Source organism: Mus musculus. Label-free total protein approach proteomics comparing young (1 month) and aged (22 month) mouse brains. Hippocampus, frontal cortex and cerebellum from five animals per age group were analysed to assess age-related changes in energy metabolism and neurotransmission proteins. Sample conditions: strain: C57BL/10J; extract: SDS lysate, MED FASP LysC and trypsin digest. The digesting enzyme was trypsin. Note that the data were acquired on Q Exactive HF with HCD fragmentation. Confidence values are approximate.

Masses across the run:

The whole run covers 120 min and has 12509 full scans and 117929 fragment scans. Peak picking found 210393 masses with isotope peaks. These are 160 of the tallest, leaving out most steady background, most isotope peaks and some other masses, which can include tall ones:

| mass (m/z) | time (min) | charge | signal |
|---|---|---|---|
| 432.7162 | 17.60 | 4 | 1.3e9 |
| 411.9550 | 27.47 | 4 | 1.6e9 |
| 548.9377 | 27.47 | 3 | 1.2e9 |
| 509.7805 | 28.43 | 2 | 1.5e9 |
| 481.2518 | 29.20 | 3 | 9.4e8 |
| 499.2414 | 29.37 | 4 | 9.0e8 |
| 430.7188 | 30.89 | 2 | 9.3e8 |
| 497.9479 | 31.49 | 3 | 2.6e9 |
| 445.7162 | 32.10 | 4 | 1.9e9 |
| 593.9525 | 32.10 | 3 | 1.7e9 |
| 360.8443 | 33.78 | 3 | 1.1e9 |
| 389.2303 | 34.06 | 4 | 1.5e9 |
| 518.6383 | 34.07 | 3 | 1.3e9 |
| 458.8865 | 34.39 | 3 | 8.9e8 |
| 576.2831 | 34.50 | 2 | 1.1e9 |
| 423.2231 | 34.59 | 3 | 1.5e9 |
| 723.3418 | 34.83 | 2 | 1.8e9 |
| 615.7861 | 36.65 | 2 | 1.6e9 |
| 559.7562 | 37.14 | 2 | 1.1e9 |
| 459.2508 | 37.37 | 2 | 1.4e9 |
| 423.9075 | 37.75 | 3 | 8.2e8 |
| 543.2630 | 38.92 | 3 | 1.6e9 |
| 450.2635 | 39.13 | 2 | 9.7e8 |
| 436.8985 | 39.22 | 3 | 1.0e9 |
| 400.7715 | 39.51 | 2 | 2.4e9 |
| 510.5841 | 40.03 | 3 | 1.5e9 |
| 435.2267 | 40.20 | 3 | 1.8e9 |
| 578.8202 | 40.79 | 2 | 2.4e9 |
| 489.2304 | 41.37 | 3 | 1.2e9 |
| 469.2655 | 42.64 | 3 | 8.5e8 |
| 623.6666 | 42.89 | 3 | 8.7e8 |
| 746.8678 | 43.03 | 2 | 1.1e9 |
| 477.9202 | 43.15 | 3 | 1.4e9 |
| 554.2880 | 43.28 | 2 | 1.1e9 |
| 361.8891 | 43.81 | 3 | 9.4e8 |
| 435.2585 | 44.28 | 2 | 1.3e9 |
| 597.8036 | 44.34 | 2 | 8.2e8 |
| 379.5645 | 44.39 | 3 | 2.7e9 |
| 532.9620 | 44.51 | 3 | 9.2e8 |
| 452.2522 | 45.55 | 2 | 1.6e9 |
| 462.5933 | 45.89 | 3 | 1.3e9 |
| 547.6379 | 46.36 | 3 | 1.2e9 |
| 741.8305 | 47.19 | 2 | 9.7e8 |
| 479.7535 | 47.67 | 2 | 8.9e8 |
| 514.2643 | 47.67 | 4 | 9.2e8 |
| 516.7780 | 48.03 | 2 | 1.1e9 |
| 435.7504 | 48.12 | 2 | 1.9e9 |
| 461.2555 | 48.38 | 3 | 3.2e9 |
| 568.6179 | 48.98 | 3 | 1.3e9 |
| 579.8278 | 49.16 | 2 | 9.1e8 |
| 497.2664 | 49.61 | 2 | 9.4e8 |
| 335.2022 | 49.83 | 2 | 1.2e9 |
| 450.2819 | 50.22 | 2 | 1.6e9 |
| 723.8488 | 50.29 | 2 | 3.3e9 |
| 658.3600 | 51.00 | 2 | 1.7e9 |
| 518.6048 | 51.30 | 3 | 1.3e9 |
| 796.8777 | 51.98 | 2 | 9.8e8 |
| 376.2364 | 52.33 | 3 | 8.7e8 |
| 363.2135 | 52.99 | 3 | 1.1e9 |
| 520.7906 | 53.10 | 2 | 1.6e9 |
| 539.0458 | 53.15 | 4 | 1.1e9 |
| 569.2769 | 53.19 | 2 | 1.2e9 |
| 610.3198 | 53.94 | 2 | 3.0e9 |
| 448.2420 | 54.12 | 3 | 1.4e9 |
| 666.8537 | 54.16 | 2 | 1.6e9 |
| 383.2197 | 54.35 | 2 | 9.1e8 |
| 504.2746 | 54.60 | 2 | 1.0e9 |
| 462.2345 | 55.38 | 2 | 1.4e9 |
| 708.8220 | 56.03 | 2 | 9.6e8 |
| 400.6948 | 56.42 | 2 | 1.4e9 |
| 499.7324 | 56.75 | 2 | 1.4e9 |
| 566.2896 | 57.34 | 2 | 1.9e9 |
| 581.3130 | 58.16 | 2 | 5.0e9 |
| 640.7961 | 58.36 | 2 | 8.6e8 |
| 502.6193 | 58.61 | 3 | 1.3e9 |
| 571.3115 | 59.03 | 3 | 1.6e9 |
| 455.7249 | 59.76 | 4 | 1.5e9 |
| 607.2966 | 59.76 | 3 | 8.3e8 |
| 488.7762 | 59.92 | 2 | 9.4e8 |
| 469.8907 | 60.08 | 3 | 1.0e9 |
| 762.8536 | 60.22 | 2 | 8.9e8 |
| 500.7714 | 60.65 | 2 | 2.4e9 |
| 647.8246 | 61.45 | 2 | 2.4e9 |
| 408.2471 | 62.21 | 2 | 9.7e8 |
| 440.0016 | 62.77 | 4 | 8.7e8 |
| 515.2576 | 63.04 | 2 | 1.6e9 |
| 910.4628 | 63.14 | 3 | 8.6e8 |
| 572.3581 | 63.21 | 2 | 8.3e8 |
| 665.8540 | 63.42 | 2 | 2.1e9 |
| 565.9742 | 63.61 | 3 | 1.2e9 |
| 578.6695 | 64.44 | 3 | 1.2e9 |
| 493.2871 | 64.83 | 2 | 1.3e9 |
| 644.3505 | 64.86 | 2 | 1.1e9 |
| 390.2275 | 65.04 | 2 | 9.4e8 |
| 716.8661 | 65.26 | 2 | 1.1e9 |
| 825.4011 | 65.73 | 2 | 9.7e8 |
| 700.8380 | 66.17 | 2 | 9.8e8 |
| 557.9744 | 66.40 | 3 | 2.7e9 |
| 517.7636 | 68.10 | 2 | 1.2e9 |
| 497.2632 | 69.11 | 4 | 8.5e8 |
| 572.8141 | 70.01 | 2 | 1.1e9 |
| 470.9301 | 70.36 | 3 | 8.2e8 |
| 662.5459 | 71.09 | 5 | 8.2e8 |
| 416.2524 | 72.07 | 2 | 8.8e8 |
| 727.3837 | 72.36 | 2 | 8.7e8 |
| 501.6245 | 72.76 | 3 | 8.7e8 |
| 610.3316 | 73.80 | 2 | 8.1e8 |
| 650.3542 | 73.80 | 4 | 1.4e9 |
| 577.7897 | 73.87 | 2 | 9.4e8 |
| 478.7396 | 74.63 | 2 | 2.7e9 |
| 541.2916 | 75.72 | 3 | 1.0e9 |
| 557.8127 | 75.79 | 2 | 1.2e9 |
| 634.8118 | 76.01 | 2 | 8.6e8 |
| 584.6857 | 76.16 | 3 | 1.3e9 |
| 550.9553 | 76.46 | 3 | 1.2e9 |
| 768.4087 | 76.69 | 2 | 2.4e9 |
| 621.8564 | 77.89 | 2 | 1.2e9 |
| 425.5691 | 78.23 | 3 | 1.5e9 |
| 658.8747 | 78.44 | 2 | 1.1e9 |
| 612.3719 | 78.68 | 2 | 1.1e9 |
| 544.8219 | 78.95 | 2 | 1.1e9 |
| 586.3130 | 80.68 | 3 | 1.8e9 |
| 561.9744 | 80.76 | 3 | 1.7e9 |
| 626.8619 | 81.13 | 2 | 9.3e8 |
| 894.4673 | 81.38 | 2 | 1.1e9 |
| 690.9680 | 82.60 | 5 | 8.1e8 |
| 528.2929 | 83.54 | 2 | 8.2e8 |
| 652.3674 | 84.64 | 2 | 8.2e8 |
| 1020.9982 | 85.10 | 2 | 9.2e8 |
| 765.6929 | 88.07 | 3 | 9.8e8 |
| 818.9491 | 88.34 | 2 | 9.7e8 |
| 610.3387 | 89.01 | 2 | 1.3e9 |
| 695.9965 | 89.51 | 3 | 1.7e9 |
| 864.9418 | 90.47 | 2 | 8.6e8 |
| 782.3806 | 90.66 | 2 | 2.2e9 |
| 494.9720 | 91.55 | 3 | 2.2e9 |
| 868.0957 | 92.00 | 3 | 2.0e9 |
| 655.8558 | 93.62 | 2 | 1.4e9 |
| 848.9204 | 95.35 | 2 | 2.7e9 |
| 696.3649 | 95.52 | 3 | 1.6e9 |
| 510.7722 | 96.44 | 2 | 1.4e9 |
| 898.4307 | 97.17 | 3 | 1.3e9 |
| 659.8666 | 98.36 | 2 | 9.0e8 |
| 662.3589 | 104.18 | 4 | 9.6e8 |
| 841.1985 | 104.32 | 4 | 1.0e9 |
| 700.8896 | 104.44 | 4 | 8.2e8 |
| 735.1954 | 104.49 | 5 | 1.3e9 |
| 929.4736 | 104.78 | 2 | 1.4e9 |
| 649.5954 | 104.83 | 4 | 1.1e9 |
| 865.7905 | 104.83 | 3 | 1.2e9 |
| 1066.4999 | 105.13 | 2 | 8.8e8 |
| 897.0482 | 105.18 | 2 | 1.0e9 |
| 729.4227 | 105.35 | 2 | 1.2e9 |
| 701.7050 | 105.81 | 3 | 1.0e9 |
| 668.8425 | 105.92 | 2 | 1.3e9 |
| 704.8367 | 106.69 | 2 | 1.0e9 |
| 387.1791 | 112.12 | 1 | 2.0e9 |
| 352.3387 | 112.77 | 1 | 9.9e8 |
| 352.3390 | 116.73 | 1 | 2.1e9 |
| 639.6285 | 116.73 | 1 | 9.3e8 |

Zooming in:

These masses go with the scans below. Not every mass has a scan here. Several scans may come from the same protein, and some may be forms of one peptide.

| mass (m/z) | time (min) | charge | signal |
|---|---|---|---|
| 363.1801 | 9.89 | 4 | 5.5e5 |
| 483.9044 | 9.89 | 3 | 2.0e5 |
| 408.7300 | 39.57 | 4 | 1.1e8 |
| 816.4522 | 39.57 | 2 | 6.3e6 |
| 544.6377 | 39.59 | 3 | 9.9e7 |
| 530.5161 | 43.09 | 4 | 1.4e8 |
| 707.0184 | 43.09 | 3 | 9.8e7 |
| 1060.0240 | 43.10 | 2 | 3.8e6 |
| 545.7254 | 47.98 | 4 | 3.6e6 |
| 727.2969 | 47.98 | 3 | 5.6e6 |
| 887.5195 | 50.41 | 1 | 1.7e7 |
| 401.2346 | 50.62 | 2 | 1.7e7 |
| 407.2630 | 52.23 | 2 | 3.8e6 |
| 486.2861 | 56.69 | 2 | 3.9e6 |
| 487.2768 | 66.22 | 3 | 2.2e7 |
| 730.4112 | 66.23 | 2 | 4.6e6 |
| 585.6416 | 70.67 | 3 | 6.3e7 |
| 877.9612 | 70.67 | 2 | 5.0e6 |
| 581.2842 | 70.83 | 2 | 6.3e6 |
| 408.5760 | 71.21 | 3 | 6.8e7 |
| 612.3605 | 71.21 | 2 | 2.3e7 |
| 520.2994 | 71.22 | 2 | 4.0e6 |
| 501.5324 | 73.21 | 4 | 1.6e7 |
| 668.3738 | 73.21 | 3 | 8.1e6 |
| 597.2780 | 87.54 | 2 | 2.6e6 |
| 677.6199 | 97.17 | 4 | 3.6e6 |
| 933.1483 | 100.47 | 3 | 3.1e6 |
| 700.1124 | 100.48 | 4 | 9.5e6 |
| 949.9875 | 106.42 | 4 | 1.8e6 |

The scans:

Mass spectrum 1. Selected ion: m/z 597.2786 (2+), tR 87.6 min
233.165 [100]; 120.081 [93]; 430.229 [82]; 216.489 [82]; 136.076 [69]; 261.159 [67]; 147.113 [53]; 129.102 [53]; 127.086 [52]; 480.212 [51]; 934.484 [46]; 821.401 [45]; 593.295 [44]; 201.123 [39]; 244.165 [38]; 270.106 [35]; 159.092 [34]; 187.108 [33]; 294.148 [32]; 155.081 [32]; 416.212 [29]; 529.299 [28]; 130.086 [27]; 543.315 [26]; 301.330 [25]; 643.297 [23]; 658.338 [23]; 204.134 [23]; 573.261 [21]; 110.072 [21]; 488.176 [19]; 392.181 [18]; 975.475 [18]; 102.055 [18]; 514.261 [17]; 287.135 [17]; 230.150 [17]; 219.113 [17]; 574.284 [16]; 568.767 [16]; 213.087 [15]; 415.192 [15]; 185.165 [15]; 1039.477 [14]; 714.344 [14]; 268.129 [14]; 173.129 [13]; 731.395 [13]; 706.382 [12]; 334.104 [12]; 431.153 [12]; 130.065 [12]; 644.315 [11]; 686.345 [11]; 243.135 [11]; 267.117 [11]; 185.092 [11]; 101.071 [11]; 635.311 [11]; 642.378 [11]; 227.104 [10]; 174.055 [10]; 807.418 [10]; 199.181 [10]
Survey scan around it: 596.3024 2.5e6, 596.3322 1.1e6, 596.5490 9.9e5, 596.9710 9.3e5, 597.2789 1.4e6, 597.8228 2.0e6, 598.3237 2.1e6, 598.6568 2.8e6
Putative peptide: GPDW[+31.9898]ILGEM[+15.9949]K
Confidence: probable
Peak labels: y1 at 147.113 | y2 at 294.148 | y4 at 480.212 | y5 at 593.295 | y6 at 706.382 | y8 at 1039.477 | y9^2+ at 568.767 | b2 at 155.081 | b3 at 270.106 | b4 at 488.176 | b6 at 714.344 | y1-18 at 129.102 | y1-17 at 130.086 | y2-64 at 230.150 | y4-64 at 416.212 | y5-64 at 529.299 | y6-64 at 642.378 | y8-64 at 975.475 | a2 at 127.086 | a6 at 686.345 | GEM[+15.9949] internal at 334.104 | PDW[+31.9898] internal at 431.153 | immonium E at 102.055 | immonium W at 159.092

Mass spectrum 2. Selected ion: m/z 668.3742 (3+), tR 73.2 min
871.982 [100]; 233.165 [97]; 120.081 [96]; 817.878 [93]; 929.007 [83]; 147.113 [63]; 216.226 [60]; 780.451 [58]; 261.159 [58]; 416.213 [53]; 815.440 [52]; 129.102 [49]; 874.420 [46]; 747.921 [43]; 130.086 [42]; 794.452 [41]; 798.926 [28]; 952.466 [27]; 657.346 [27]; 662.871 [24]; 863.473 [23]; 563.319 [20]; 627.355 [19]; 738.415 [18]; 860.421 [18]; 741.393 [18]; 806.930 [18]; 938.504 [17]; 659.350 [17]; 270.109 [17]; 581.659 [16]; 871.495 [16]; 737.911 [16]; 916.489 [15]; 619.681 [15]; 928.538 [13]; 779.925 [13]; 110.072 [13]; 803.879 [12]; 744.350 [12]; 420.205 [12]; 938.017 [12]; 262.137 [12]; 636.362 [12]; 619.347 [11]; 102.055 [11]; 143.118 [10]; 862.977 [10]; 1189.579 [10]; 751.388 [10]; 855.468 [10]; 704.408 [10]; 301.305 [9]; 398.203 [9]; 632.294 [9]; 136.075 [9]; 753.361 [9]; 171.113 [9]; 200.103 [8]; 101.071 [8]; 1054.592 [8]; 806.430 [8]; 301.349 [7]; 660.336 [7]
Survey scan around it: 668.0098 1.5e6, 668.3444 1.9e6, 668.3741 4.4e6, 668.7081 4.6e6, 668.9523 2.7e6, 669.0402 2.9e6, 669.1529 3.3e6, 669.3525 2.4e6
Putative peptide: FLIATGERPRYLGIPGDK
Confidence: confident
Peak labels: y1 at 147.113 | y2 at 262.137 | y4 at 416.213 | y11^2+ at 636.362 | y14^2+ at 779.925 | y15^2+ at 815.440 | y16^2+ at 871.982 | y16^3+ at 581.659 | y17^3+ at 619.347 | b2 at 261.159 | b13^2+ at 737.911 | b14^2+ at 794.452 | b16^2+ at 871.495 | b17^2+ at 929.007 | y1-18 at 129.102 | y1-17 at 130.086 | y4-18 at 398.203 | y11-18^2+ at 627.355 | y15-18^2+ at 806.430 | y15-17^2+ at 806.930 | y16-17^2+ at 863.473 | b16-17^2+ at 862.977 | a2 at 233.165 | LG-28 internal at 143.118 | LG internal at 171.113 | PGD internal at 270.109 | immonium E at 102.055 | immonium F at 120.081 | immonium Y at 136.075 | y17^3+ isotope at 619.681 | b13^2+ isotope at 738.415

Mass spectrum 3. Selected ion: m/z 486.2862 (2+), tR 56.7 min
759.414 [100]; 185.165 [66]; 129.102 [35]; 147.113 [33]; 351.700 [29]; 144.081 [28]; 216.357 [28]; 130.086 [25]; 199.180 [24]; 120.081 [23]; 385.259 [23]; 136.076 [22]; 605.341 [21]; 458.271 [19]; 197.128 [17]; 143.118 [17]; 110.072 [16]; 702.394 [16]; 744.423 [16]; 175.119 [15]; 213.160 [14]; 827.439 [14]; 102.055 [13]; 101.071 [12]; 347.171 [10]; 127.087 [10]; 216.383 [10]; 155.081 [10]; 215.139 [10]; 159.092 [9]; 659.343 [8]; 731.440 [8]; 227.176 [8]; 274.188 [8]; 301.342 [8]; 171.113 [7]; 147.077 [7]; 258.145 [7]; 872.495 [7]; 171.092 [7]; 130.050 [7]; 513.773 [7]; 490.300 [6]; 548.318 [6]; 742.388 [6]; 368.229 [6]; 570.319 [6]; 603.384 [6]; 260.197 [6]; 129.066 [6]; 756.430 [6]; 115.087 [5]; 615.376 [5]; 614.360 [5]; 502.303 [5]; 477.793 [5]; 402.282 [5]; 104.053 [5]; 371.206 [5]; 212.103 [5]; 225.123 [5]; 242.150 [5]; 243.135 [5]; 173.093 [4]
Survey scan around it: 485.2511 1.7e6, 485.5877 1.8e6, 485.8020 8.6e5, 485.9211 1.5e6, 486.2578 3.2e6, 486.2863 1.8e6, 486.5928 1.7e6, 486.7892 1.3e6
Putative peptide: VIGPGYPIR
Confidence: confident
Peak labels: y1 at 175.119 | y3 at 385.259 | y4 at 548.318 | y5 at 605.341 | y6 at 702.394 | y6^2+ at 351.700 | y7 at 759.414 | y8 at 872.495 | b2 at 213.160 | y3-17 at 368.229 | y7-17 at 742.388 | a2 at 185.165 | GPG internal at 212.103 | immonium Y at 136.076

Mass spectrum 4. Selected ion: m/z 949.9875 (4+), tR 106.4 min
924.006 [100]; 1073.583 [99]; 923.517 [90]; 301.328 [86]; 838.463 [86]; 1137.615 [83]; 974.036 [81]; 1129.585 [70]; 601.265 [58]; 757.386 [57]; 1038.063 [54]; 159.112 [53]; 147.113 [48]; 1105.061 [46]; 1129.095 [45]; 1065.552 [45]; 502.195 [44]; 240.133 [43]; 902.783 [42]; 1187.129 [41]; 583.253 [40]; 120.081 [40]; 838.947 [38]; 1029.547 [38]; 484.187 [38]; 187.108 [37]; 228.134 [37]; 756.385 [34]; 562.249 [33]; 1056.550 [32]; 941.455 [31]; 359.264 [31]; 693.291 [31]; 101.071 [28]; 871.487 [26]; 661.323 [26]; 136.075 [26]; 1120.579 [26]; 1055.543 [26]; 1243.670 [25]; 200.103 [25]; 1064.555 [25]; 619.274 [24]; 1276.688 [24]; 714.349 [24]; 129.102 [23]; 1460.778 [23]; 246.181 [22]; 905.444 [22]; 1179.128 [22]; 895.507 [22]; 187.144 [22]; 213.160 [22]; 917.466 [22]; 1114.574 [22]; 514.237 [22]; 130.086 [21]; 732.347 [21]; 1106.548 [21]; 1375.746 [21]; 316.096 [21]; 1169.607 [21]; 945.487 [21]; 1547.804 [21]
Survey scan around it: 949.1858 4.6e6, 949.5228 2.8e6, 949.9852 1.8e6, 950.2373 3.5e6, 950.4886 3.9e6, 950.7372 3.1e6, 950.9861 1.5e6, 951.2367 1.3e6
Putative peptide: SVCETVLMDFDALVQAQTGLGTAAVIVMDRSTDIVK
Confidence: probable
Peak labels: y1 at 147.113 | y2 at 246.181 | y3 at 359.264 | y9 at 1064.555 | y11 at 1276.688 | y12 at 1375.746 | y16^2+ at 838.463 | y18^2+ at 923.517 | y19^2+ at 974.036 | y20^2+ at 1038.063 | y21^2+ at 1073.583 | y22^2+ at 1137.615 | y23^2+ at 1187.129 | y24^2+ at 1243.670 | b2 at 187.108 | b6 at 619.274 | b7 at 732.347 | y1-18 at 129.102 | y1-17 at 130.086 | y20-17^2+ at 1029.547 | y22-17^2+ at 1129.095 | b5-18 at 502.195 | b6-18 at 601.265 | b7-18 at 714.349 | a2 at 159.112 | precursor-18^4+ at 945.487 | QA internal at 200.103 | VL internal at 213.160 | VQ internal at 228.134 | immonium Q at 101.071 | immonium F at 120.081

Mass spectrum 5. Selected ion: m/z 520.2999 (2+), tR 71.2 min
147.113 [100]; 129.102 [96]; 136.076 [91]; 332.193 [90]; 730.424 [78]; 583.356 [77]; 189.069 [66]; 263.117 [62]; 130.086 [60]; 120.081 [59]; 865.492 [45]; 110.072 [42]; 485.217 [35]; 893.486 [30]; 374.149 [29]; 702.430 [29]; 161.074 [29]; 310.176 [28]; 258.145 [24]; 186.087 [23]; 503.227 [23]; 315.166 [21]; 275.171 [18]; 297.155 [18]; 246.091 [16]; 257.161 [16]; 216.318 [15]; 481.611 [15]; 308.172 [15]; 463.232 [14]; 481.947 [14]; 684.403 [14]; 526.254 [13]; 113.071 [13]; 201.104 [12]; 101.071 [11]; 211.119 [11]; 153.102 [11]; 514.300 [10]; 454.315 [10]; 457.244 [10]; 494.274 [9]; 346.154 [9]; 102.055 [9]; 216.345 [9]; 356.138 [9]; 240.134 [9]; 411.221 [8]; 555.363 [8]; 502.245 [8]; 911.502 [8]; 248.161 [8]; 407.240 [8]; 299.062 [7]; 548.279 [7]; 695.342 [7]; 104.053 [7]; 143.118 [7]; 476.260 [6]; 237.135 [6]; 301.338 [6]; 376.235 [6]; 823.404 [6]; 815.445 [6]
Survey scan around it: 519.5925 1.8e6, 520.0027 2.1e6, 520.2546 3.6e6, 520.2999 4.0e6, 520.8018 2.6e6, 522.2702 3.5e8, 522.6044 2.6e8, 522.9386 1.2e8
Putative peptide: ARLIEFYK
Confidence: probable
Peak labels: y1 at 147.113 | y2 at 310.176 | y3 at 457.244 | b4 at 454.315 | b5 at 583.356 | b6 at 730.424 | b7 at 893.486 | y1-18 at 129.102 | y1-17 at 130.086 | b2-17 at 211.119 | a5 at 555.363 | a6 at 702.430 | a7 at 865.492 | immonium E at 102.055 | immonium F at 120.081 | immonium Y at 136.076

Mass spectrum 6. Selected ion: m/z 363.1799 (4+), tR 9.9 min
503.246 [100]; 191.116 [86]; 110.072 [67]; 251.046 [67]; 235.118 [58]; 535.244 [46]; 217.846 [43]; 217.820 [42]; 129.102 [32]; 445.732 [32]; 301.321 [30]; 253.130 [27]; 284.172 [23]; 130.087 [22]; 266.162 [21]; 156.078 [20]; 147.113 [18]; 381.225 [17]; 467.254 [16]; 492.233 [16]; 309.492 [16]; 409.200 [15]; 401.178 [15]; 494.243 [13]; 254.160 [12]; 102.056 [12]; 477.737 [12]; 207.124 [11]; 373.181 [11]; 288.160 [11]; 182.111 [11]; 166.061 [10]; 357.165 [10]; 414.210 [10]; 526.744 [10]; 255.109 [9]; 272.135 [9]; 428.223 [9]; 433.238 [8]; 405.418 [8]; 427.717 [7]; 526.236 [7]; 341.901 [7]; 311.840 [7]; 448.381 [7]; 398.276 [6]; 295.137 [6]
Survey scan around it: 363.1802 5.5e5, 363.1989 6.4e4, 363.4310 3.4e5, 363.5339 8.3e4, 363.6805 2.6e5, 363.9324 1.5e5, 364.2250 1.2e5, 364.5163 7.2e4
Putative peptide: DREIM[+15.9949]RHDPHK
Confidence: confident
Peak labels: y1 at 147.113 | y2 at 284.172 | y3 at 381.225 | y3^2+ at 191.116 | b2 at 272.135 | b3 at 401.178 | b6^2+ at 409.200 | b7^2+ at 477.737 | b8^2+ at 535.244 | b8^3+ at 357.165 | y1-18 at 129.102 | y1-17 at 130.087 | y2-18 at 266.162 | b2-17 at 255.109 | b8-18^2+ at 526.236 | a3 at 373.181 | immonium E at 102.056 | immonium H at 110.072

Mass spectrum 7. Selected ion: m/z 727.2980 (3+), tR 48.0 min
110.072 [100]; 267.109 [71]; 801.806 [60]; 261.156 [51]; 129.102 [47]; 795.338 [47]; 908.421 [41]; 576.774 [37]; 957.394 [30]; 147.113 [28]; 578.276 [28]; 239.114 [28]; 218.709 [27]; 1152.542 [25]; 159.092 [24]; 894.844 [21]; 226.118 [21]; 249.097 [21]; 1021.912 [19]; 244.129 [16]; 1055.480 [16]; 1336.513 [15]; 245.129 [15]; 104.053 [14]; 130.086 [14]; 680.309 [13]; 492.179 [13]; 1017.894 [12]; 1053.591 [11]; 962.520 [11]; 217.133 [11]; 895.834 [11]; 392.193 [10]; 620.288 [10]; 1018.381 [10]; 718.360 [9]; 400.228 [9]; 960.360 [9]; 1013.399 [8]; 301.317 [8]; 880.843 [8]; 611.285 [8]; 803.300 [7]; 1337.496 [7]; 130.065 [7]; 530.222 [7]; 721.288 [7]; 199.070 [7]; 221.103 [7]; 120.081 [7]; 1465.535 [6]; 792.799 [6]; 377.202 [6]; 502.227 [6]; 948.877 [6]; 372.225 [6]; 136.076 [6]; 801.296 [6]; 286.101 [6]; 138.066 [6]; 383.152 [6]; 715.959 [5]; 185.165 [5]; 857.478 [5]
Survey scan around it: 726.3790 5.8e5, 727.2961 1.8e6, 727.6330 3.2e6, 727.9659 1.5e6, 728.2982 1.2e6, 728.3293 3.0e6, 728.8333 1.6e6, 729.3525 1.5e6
Putative peptide: HESCGQCTPCREGVDWMNK
Confidence: probable
Peak labels: y1 at 147.113 | y2 at 261.156 | y3 at 392.193 | y4 at 578.276 | y17^2+ at 957.394 | y18^2+ at 1021.912 | b2 at 267.109 | b15^2+ at 801.806 | b16^2+ at 894.844 | b17^2+ at 960.360 | y1-18 at 129.102 | y1-17 at 130.086 | y2-17 at 244.129 | y17-17^2+ at 948.877 | y18-17^2+ at 1013.399 | b2-18 at 249.097 | b15-18^2+ at 792.799 | a2 at 239.114 | precursor-18^3+ at 721.288 | immonium M at 104.053 | immonium H at 110.072 | immonium W at 159.092

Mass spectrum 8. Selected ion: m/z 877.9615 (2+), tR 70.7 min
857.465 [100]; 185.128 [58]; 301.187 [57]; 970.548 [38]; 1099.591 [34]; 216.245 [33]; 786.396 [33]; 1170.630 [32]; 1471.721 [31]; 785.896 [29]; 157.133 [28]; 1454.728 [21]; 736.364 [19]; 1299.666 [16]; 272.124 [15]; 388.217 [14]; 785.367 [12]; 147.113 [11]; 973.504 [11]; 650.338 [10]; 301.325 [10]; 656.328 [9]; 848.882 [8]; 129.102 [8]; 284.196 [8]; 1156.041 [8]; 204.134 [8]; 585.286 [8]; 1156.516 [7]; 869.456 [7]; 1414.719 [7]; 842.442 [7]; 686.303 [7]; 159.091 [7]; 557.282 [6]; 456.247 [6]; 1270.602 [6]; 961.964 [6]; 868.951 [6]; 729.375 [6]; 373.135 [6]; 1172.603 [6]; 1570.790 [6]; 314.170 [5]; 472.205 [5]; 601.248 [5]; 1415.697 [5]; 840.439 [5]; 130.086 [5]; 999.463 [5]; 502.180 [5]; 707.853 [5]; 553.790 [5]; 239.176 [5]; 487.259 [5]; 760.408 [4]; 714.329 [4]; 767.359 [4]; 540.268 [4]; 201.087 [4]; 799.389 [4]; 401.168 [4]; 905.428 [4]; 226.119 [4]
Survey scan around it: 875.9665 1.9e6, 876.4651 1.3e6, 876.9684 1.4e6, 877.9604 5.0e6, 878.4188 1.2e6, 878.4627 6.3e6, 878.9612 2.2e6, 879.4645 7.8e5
Putative peptide: ALVGDEAELPCRISPGK
Confidence: confident
Peak labels: y1 at 147.113 | y2 at 204.134 | y3 at 301.187 | y4 at 388.217 | y7 at 760.408 | y8 at 857.465 | y9 at 970.548 | y10 at 1099.591 | y11 at 1170.630 | y12 at 1299.666 | y12^2+ at 650.338 | y13^2+ at 707.853 | y14 at 1471.721 | y14^2+ at 736.364 | y15 at 1570.790 | y15^2+ at 785.896 | y16^2+ at 842.442 | b2 at 185.128 | b3 at 284.196 | b5 at 456.247 | b6 at 585.286 | b7 at 656.328 | b8 at 785.367 | b14 at 1454.728 | y1-18 at 129.102 | y1-17 at 130.086 | y8-17 at 840.439 | b8-18 at 767.359 | a2 at 157.133 | precursor-18^2+ at 868.951 | EA internal at 201.087 | VGD internal at 272.124 | AEL internal at 314.170 | GDEA internal at 373.135 | VGDE internal at 401.168 | PCRIS internal at 557.282 | y15^2+ isotope at 786.396 | precursor-18^2+ isotope at 869.456

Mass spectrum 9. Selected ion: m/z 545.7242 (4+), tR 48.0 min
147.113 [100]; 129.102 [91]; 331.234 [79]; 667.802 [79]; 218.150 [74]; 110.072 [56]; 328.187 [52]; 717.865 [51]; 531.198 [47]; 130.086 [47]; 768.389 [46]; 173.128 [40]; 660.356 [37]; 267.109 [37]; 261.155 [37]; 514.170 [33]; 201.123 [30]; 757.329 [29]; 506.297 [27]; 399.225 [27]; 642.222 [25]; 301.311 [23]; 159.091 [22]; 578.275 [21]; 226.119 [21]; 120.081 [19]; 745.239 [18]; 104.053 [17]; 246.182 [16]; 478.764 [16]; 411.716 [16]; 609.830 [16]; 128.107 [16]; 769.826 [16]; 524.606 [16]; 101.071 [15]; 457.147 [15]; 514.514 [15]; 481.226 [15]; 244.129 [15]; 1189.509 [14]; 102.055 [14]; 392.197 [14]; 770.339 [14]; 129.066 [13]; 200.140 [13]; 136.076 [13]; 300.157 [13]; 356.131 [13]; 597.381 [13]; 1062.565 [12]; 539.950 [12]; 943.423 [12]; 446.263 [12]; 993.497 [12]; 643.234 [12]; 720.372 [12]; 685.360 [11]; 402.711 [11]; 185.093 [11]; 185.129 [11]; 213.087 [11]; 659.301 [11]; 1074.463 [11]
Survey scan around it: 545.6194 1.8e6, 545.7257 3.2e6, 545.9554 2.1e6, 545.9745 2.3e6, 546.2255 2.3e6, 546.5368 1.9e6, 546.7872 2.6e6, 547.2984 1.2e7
The same neutral mass as scan 7, at another charge and at about the same time. Recurring here: scan 7's b2, y1, y2, y3 and y4.
Putative peptide: HESCGQCTPCREGVDWMNK
Confidence: confident
Peak labels: y1 at 147.113 | y2 at 261.155 | y3 at 392.197 | y4 at 578.275 | y11^2+ at 667.802 | y13^2+ at 769.826 | b2 at 267.109 | b4 at 457.147 | b5 at 514.170 | b6 at 642.222 | b7 at 745.239 | y1-18 at 129.102 | y1-17 at 130.086 | y2-17 at 244.129 | immonium Q at 101.071 | immonium E at 102.055 | immonium M at 104.053 | immonium H at 110.072 | immonium W at 159.091

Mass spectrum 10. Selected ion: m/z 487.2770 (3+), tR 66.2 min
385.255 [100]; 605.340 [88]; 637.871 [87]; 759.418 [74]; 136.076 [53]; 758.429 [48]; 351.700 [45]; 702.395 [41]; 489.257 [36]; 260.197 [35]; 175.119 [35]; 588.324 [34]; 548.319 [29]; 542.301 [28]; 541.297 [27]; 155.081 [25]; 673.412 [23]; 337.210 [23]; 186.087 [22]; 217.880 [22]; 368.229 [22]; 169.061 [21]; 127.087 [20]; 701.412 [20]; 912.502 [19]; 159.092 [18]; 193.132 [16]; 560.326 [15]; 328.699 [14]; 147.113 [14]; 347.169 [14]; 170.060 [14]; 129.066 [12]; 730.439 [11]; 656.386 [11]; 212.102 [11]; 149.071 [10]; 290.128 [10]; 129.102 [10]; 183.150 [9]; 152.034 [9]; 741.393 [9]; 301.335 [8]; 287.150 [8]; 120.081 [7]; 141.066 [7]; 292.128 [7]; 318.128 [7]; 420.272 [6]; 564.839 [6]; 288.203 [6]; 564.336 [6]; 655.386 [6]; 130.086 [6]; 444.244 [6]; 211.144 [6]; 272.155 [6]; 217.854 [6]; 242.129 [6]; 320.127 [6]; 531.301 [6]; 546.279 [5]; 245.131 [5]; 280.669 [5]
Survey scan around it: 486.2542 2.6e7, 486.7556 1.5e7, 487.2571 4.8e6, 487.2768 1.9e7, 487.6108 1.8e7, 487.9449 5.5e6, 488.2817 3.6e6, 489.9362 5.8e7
Against scan 3, this peptide measures about 488.25 Da heavier. Shared peaks include scan 3's y1, y3, y4, y5, y6, y6^2+ and y7. Moved by the same mass: that scan's b2 to 701.412 (b6 here).
Putative peptide: GQFRVIGPGYPIR
Confidence: confident
Peak labels: y1 at 175.119 | y2 at 288.203 | y3 at 385.255 | y3^2+ at 193.132 | y4 at 548.319 | y5 at 605.340 | y6 at 702.395 | y6^2+ at 351.700 | y7 at 759.418 | y10^2+ at 564.336 | y11^2+ at 637.871 | b2 at 186.087 | b4 at 489.257 | b4^2+ at 245.131 | b5 at 588.324 | b6 at 701.412 | b7 at 758.429 | b9 at 912.502 | y3-17 at 368.229 | b2-17 at 169.061 | a5 at 560.326 | a6 at 673.412 | a7 at 730.439 | GP-28 internal at 127.087 | GP internal at 155.081 | PI-28 internal at 183.150 | PI internal at 211.144 | GPG internal at 212.102 | QFRV internal at 531.301 | immonium F at 120.081 | immonium Y at 136.076 | y10^2+ isotope at 564.839

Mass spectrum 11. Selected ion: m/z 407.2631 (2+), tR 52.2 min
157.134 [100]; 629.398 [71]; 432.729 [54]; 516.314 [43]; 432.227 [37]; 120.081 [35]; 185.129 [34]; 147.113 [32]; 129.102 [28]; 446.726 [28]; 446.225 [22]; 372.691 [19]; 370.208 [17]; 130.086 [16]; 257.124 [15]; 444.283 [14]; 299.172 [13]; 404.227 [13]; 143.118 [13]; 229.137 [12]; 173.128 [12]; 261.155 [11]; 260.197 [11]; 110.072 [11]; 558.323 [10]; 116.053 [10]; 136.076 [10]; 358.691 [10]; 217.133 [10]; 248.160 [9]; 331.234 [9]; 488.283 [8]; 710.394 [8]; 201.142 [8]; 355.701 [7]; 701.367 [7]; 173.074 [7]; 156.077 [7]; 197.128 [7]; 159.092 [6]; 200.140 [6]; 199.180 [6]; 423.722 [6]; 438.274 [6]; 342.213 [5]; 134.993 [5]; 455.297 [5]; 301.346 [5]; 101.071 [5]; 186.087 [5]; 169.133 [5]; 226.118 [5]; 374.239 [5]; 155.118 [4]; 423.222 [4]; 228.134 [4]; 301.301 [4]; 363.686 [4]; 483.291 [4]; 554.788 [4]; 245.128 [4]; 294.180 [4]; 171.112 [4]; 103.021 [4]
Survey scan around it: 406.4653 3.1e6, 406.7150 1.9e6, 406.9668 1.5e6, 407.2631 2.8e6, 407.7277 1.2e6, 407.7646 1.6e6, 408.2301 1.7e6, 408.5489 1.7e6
Putative peptide: ALLGQALK
Confidence: confident
Peak labels: y1 at 147.113 | y2 at 260.197 | y3 at 331.234 | y5 at 516.314 | y6 at 629.398 | b2 at 185.129 | b5 at 483.291 | y1-18 at 129.102 | y1-17 at 130.086 | a2 at 157.134 | a5 at 455.297 | GQA internal at 257.124 | LGQ internal at 299.172 | LGQA internal at 370.208 | immonium Q at 101.071

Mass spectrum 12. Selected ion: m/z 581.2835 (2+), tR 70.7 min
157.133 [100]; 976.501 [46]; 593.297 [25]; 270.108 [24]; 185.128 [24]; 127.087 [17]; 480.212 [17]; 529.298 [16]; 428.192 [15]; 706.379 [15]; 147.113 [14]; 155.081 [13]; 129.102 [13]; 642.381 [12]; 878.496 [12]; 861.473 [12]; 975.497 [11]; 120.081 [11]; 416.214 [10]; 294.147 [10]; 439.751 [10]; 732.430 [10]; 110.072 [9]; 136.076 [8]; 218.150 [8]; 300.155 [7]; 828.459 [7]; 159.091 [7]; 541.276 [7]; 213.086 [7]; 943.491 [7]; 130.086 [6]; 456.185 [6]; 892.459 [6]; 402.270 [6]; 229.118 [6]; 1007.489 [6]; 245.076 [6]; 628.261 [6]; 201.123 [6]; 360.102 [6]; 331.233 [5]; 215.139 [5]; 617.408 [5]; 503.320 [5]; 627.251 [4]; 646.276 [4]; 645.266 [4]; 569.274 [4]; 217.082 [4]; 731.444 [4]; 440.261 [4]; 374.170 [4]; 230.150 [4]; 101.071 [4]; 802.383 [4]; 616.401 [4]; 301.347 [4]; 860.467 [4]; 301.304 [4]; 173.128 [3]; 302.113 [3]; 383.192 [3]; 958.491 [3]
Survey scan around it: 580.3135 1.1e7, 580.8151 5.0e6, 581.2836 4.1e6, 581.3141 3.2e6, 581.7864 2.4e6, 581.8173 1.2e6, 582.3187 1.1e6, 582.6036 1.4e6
Against scan 1, the neutral mass is about 31.99 Da lighter. Shared peaks include scan 1's b2, b3, y1, y2, y4, y5 and y6. Moved by the same mass: scan 1's b4 to 456.185, y8 to 1007.489.
Putative peptide: GPDWILGEM[+15.9949]K
Confidence: confident
Peak labels: y1 at 147.113 | y2 at 294.147 | y4 at 480.212 | y5 at 593.297 | y6 at 706.379 | y7 at 892.459 | y8 at 1007.489 | b2 at 155.081 | b3 at 270.108 | b4 at 456.185 | b5 at 569.274 | y1-18 at 129.102 | y1-17 at 130.086 | y2-64 at 230.150 | y4-64 at 416.214 | y5-64 at 529.298 | y6-64 at 642.381 | y7-64 at 828.459 | y8-64 at 943.491 | a2 at 127.087 | a4 at 428.192 | a5 at 541.276 | LGE internal at 300.155 | immonium W at 159.091

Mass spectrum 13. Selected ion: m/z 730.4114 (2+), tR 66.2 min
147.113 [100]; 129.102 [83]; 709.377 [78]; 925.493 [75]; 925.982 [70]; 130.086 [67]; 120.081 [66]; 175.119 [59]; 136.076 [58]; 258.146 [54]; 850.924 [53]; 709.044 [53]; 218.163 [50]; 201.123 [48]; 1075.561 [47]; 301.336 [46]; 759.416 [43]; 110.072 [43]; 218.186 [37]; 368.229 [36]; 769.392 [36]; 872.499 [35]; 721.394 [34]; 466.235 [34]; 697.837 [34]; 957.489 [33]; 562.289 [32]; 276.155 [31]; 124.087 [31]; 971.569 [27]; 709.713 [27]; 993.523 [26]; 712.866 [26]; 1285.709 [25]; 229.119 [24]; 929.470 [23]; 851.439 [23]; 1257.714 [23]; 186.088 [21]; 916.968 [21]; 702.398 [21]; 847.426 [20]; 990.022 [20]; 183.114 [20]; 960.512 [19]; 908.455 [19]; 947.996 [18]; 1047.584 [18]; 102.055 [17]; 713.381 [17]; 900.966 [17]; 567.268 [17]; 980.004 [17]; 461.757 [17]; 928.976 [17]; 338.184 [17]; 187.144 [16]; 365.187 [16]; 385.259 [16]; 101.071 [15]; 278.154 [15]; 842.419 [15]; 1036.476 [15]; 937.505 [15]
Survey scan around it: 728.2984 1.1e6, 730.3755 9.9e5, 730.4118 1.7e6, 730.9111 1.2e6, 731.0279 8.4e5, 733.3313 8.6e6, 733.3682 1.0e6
The same neutral mass as scan 10, at another charge and at about the same time. Recurring here: that scan's b2, y1, y3, y6 and y7.
Putative peptide: GQFRVIGPGYPIR
Confidence: confident
Peak labels: y1 at 175.119 | y3 at 385.259 | y6 at 702.398 | y7 at 759.416 | y8 at 872.499 | y9 at 971.569 | b2 at 186.088 | b10 at 1075.561 | b12 at 1285.709 | y3-17 at 368.229 | y11-17 at 1257.714 | immonium Q at 101.071 | immonium F at 120.081 | immonium Y at 136.076

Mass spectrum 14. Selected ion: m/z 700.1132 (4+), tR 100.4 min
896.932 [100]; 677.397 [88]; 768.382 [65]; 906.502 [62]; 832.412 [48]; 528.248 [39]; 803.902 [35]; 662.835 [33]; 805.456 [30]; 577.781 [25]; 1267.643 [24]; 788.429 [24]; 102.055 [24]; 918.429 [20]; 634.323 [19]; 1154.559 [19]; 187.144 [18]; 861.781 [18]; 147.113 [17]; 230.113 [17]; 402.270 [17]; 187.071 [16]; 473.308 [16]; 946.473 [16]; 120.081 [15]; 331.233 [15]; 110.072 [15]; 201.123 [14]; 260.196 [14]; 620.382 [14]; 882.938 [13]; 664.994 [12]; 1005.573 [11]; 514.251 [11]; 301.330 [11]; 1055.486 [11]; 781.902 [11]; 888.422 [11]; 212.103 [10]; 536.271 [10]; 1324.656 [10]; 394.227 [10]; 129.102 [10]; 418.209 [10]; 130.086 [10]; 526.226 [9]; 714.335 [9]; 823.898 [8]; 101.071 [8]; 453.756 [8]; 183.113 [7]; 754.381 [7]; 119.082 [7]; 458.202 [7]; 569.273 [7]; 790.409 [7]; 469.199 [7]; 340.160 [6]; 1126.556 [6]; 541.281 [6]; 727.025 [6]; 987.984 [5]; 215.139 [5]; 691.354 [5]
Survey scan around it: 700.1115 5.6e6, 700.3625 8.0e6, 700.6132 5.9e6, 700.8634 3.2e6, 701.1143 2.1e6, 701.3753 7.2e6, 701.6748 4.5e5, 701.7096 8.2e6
Putative peptide: DDERVVGFHVLGPNAGEVTQGFAAALK
Confidence: confident
Peak labels: y1 at 147.113 | y2 at 260.196 | y3 at 331.233 | y4 at 402.270 | y5 at 473.308 | y6 at 620.382 | y7 at 677.397 | y8 at 805.456 | y9 at 906.502 | y9^2+ at 453.756 | y10 at 1005.573 | b6 at 714.335 | b8 at 918.429 | b9 at 1055.486 | b9^2+ at 528.248 | b10 at 1154.559 | b10^2+ at 577.781 | b11 at 1267.643 | b11^2+ at 634.323 | b12 at 1324.656 | b12^2+ at 662.835 | b14^2+ at 768.382 | b15^2+ at 803.902 | b15^3+ at 536.271 | b16^2+ at 832.412 | b17^2+ at 896.932 | b18^2+ at 946.473 | b19^3+ at 664.994 | y1-18 at 129.102 | y1-17 at 130.086 | y8-17 at 788.429 | b10-17^2+ at 569.273 | b16-17^2+ at 823.898 | b17-17^2+ at 888.422 | b19-18^2+ at 987.984 | a10 at 1126.556 | VT-18 internal at 183.113 | GE internal at 187.071 | VT internal at 201.123 | PN internal at 212.103 | TQ internal at 230.113 | GPNA internal at 340.160 | immonium Q at 101.071 | immonium E at 102.055 | immonium H at 110.072 | immonium F at 120.081

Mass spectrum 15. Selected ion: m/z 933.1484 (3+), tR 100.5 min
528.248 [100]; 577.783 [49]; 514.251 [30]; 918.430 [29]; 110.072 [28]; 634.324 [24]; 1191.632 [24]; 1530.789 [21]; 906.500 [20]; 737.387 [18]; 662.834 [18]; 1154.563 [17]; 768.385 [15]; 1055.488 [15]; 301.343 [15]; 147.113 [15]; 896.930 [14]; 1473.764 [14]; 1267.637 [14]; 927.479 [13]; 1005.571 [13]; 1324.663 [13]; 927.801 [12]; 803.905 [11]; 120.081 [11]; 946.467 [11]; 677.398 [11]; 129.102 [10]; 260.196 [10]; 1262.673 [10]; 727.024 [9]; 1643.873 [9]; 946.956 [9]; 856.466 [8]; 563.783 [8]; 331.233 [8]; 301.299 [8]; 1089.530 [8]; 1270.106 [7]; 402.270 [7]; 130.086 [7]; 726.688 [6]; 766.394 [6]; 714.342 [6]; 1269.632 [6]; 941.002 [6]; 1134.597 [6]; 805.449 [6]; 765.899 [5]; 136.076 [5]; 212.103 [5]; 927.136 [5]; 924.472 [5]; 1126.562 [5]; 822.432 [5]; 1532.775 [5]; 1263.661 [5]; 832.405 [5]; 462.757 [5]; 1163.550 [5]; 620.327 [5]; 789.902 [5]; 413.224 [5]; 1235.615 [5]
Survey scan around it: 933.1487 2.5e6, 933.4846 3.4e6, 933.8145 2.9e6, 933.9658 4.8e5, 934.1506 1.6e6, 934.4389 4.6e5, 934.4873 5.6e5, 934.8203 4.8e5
Same neutral mass as scan 14, in a different charge state and at about the same time. Recurring here: that scan's y1, y2, y3, y4, y7, y8, y9 and y10.
Putative peptide: DDERVVGFHVLGPNAGEVTQGFAAALK
Confidence: confident
Peak labels: y1 at 147.113 | y2 at 260.196 | y3 at 331.233 | y4 at 402.270 | y7 at 677.398 | y8 at 805.449 | y9 at 906.500 | y10 at 1005.571 | y12 at 1191.632 | y13 at 1262.673 | y15 at 1473.764 | y15^2+ at 737.387 | y16 at 1530.789 | y16^2+ at 765.899 | y17 at 1643.873 | y17^2+ at 822.432 | y25^3+ at 856.466 | b6 at 714.342 | b8 at 918.430 | b9 at 1055.488 | b9^2+ at 528.248 | b10 at 1154.563 | b10^2+ at 577.783 | b11 at 1267.637 | b11^2+ at 634.324 | b12 at 1324.663 | b12^2+ at 662.834 | b14^2+ at 768.385 | b15^2+ at 803.905 | b16^2+ at 832.405 | b17^2+ at 896.930 | b18^2+ at 946.467 | b21^2+ at 1089.530 | y1-18 at 129.102 | y1-17 at 130.086 | a10 at 1126.562 | precursor-18^3+ at 927.136 | PN internal at 212.103 | immonium H at 110.072 | immonium F at 120.081 | y16^2+ isotope at 766.394

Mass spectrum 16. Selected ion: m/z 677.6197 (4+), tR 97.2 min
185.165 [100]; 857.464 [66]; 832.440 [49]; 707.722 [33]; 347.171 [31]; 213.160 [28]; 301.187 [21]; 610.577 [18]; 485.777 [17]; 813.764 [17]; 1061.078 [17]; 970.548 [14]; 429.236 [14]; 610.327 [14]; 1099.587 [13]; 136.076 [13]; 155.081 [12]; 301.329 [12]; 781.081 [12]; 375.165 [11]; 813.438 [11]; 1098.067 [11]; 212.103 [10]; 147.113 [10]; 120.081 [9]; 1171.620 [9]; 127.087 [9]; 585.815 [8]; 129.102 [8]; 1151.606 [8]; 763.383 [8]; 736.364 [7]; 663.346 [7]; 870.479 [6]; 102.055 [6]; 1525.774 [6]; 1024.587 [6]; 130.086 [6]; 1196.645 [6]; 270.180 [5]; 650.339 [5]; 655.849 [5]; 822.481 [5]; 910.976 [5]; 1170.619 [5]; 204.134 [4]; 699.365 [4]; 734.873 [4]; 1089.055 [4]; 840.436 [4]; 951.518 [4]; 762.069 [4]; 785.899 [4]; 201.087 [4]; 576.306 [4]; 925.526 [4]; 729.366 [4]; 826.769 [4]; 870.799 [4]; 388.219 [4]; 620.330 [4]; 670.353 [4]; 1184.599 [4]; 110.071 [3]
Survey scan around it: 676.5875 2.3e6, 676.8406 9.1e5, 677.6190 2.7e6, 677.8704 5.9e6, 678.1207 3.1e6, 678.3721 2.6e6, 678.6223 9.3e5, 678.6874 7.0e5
Against scan 8, the neutral mass is about 952.54 Da heavier. Shared peaks include that scan's y4, y8, y9, y10, y11, y12^2+, y14^2+ and y15^2+.
Putative peptide: VIGPGYPIRALVGDEAELPCRISPGK
Confidence: confident
Peak labels: y1 at 147.113 | y2 at 204.134 | y3 at 301.187 | y4 at 388.219 | y8 at 857.464 | y8^2+ at 429.236 | y9 at 970.548 | y9^2+ at 485.777 | y10 at 1099.587 | y11 at 1170.619 | y11^2+ at 585.815 | y12^2+ at 650.339 | y14^2+ at 736.364 | y15^2+ at 785.899 | y20^2+ at 1061.078 | y20^3+ at 707.722 | y21^3+ at 762.069 | y22^3+ at 781.081 | y23^3+ at 813.438 | y23^4+ at 610.327 | y24^3+ at 832.440 | b2 at 213.160 | b3 at 270.180 | b10 at 1024.587 | y1-18 at 129.102 | y1-17 at 130.086 | y8-17 at 840.436 | a2 at 185.165 | GP-28 internal at 127.087 | GP internal at 155.081 | EA internal at 201.087 | GPG internal at 212.103 | GPGY internal at 375.165 | immonium E at 102.055 | immonium Y at 136.076 | y23^4+ isotope at 610.577

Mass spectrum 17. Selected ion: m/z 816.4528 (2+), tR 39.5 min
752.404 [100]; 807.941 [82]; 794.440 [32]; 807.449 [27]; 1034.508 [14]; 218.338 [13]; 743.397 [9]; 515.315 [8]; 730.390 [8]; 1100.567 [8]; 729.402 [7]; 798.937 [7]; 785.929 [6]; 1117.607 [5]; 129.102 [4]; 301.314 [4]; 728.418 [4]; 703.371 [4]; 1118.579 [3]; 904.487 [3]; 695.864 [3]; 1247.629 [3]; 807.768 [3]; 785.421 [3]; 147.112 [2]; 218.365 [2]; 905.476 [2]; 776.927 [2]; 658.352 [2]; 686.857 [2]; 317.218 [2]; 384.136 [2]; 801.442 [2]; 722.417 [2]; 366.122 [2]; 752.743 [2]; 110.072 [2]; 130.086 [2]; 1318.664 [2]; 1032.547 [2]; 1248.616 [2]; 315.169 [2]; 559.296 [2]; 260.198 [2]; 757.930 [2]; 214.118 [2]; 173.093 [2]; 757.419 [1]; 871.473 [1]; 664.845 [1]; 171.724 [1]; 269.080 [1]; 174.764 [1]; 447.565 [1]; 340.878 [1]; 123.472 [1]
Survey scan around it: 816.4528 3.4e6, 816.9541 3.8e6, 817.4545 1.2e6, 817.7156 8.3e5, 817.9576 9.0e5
Putative peptide: TSGLRGRGGAGFPTGLK
Confidence: probable
Peak labels: y1 at 147.112 | y2 at 260.198 | y3 at 317.218 | y5 at 515.315 | y10 at 904.487 | y15^2+ at 722.417 | b7 at 728.418 | b12^2+ at 559.296 | b14^2+ at 658.352 | b15^2+ at 686.857 | b16^2+ at 743.397 | y1-18 at 129.102 | y1-17 at 130.086 | y16-17^2+ at 757.419 | b12-17 at 1100.567 | precursor-18^2+ at 807.449 | precursor-17^2+ at 807.941

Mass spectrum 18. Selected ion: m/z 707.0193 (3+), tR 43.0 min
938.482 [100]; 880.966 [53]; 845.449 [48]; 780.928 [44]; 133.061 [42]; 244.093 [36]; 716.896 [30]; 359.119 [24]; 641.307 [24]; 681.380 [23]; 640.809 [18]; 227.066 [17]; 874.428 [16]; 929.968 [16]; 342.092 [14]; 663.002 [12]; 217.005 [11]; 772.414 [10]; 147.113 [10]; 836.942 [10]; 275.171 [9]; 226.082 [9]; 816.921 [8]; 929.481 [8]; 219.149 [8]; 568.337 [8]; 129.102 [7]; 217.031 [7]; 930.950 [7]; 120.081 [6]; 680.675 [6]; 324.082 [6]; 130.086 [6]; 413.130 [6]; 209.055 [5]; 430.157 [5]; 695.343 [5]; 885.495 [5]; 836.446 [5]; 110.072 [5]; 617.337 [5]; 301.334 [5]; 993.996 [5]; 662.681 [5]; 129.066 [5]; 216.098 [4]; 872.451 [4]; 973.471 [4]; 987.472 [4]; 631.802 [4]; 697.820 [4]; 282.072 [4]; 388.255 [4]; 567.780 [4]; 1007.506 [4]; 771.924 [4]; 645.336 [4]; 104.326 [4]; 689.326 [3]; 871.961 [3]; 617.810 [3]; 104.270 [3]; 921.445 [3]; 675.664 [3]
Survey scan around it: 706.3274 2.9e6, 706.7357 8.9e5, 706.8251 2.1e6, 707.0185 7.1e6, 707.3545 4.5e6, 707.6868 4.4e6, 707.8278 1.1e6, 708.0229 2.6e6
Putative peptide: DQDAEQAPEYRGRTELLK
Confidence: probable
Peak labels: y1 at 147.113 | y9^2+ at 568.337 | y11^2+ at 681.380 | y12^2+ at 716.896 | y13^2+ at 780.928 | y14^2+ at 845.449 | y15^2+ at 880.966 | y16^2+ at 938.482 | b2 at 244.093 | b3 at 359.119 | b4 at 430.157 | y1-18 at 129.102 | y1-17 at 130.086 | y13-18^2+ at 771.924 | y13-17^2+ at 772.414 | y14-18^2+ at 836.446 | y14-17^2+ at 836.942 | y15-18^2+ at 871.961 | y15-17^2+ at 872.451 | y16-18^2+ at 929.481 | y16-17^2+ at 929.968 | y17-17^2+ at 993.996 | b2-18 at 226.082 | b2-17 at 227.066 | b3-17 at 342.092 | b4-17 at 413.130 | a2 at 216.098

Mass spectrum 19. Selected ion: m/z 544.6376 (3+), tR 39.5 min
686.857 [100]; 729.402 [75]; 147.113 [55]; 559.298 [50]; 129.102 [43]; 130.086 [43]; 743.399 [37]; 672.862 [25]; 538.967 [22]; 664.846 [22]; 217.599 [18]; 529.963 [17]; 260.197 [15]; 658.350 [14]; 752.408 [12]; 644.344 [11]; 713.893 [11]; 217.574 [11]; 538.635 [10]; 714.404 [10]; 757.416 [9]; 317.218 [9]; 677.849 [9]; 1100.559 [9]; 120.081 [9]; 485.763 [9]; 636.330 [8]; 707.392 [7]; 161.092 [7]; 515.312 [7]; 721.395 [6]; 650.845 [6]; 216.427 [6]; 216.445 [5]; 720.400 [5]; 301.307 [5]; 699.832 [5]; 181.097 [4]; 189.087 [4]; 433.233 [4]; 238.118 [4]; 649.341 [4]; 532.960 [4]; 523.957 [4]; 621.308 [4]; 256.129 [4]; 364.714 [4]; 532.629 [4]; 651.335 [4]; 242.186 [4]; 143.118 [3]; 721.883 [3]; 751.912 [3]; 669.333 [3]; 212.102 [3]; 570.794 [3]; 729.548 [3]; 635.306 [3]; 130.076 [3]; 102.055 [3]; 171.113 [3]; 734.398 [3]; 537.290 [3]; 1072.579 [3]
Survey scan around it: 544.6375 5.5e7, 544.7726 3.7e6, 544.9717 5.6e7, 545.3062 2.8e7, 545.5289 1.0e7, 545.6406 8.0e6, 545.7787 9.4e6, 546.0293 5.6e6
Same neutral mass as scan 17, in a different charge state and at about the same time. The peaks in common include that scan's b12^2+, b14^2+, b15^2+, b16^2+, y1, y2, y3 and y5.
Putative peptide: TSGLRGRGGAGFPTGLK
Confidence: probable
Peak labels: y1 at 147.113 | y2 at 260.197 | y3 at 317.218 | y5 at 515.312 | b2 at 189.087 | b7^2+ at 364.714 | b11^2+ at 485.763 | b12^2+ at 559.298 | b14^2+ at 658.350 | b15^2+ at 686.857 | b16^2+ at 743.399 | y1-18 at 129.102 | y1-17 at 130.086 | y2-18 at 242.186 | y15-17^2+ at 713.893 | y16-17^2+ at 757.416 | b12-17 at 1100.559 | b14-18^2+ at 649.341 | b15-18^2+ at 677.849 | b16-18^2+ at 734.398 | a2 at 161.092 | precursor-18^3+ at 538.635 | precursor-17^3+ at 538.967 | GL-28 internal at 143.118 | GL internal at 171.113 | PTG-18 internal at 238.118 | PTG internal at 256.129 | immonium F at 120.081

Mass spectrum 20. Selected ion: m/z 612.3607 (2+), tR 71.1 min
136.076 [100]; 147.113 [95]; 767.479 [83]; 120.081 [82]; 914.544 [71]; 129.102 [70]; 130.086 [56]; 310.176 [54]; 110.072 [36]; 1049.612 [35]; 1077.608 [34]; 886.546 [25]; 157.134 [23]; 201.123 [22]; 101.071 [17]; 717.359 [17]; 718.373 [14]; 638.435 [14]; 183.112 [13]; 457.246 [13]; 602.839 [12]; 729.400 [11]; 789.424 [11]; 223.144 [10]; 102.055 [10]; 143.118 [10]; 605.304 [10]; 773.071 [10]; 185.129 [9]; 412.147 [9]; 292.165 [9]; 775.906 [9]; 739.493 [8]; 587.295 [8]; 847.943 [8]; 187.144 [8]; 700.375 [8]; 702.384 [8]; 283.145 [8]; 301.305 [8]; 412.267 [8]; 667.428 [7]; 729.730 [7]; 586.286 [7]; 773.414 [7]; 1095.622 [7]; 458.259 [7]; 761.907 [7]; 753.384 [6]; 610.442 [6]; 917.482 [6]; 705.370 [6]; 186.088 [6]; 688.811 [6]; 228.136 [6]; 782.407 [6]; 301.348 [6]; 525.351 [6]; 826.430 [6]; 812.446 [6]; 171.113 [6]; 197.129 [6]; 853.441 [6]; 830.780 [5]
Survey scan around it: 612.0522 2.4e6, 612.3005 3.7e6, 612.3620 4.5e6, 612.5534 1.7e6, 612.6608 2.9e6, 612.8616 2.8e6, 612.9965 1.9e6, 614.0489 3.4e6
Against scan 5, this peptide measures about 184.12 Da heavier. The two peak together, so the shorter may have broken off the longer in the ion source. Recurring here: scan 5's y1, y2 and y3. Shifted by that mass: scan 5's b4 to 638.435 (b6 here), b5 to 767.479 (b7 here), b6 to 914.544 (b8 here), b7 to 1077.608 (b9 here).
Putative peptide: AIARLIEFYK
Confidence: confident
Peak labels: y1 at 147.113 | y2 at 310.176 | y3 at 457.246 | y4 at 586.286 | b2 at 185.129 | b4 at 412.267 | b5 at 525.351 | b6 at 638.435 | b7 at 767.479 | b8 at 914.544 | b9 at 1077.608 | y1-18 at 129.102 | y1-17 at 130.086 | y2-18 at 292.165 | a2 at 157.134 | a6 at 610.442 | a8 at 886.546 | a9 at 1049.612 | immonium E at 102.055 | immonium F at 120.081 | immonium Y at 136.076

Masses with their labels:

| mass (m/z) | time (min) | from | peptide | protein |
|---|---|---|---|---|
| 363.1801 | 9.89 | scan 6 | DREIM[+15.9949]RHDPHK | Ndufv1 |
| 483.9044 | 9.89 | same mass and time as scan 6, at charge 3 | DREIM[+15.9949]RHDPHK | Ndufv1 |
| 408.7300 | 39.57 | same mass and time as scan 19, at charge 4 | TSGLRGRGGAGFPTGLK | Ndufv1 |
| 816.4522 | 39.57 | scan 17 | TSGLRGRGGAGFPTGLK | Ndufv1 |
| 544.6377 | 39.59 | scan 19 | TSGLRGRGGAGFPTGLK | Ndufv1 |
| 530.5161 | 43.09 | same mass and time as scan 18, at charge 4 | DQDAEQAPEYRGRTELLK | Mog |
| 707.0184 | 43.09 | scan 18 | DQDAEQAPEYRGRTELLK | Mog |
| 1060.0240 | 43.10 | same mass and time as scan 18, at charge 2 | DQDAEQAPEYRGRTELLK | Mog |
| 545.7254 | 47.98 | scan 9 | HESCGQCTPCREGVDWMNK | Ndufv1 |
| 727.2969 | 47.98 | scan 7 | HESCGQCTPCREGVDWMNK | Ndufv1 |
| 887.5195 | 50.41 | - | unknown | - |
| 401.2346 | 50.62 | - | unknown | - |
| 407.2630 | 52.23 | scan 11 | ALLGQALK | Txnrd1 (or a close relative) |
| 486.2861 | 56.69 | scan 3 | VIGPGYPIR | Mog |
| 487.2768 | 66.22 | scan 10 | GQFRVIGPGYPIR | Mog |
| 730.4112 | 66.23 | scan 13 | GQFRVIGPGYPIR | Mog |
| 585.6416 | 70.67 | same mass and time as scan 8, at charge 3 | ALVGDEAELPCRISPGK | Mog |
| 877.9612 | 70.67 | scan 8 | ALVGDEAELPCRISPGK | Mog |
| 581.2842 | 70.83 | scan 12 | GPDWILGEM[+15.9949]K | Ndufv1 |
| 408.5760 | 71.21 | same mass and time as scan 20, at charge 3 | AIARLIEFYK | Ndufv1 |
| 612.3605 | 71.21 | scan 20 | AIARLIEFYK | Ndufv1 |
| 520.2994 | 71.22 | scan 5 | ARLIEFYK | Ndufv1 |
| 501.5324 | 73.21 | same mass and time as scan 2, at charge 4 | FLIATGERPRYLGIPGDK | Txnrd1 |
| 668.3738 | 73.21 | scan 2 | FLIATGERPRYLGIPGDK | Txnrd1 |
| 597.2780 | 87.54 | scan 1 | GPDW[+31.9898]ILGEM[+15.9949]K | Ndufv1 |
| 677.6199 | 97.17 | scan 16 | VIGPGYPIRALVGDEAELPCRISPGK | Mog |
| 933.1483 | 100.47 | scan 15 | DDERVVGFHVLGPNAGEVTQGFAAALK | Txnrd1 |
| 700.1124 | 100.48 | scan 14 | DDERVVGFHVLGPNAGEVTQGFAAALK | Txnrd1 |
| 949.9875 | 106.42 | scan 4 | SVCETVLMDFDALVQAQTGLGTAAVIVMDRSTDIVK | Ndufv1 |

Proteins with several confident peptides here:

- Scans 1, 4, 5, 6, 7, 9, 12, 17, 19 and 20: 7 peptides of NADH dehydrogenase [ubiquinone] flavoprotein 1, mitochondrial (Ndufv1, Q91YT0). These scans cover residues 72-98, 127-137 and 330-394 of its 464 residues.
- Scans 2, 11, 14 and 15: 3 peptides of Thioredoxin reductase 1, cytoplasmic (Txnrd1, Q9JMH6). These scans cover residues 188-195, 271-288 and 545-571 of its 613 residues. 1 of the peptides could also come from a close relative.
- Scans 3, 8, 10, 13, 16 and 18: 5 peptides of Myelin-oligodendrocyte glycoprotein (Mog, Q61885). These scans cover residues 29-58 and 84-101 of its 246 residues.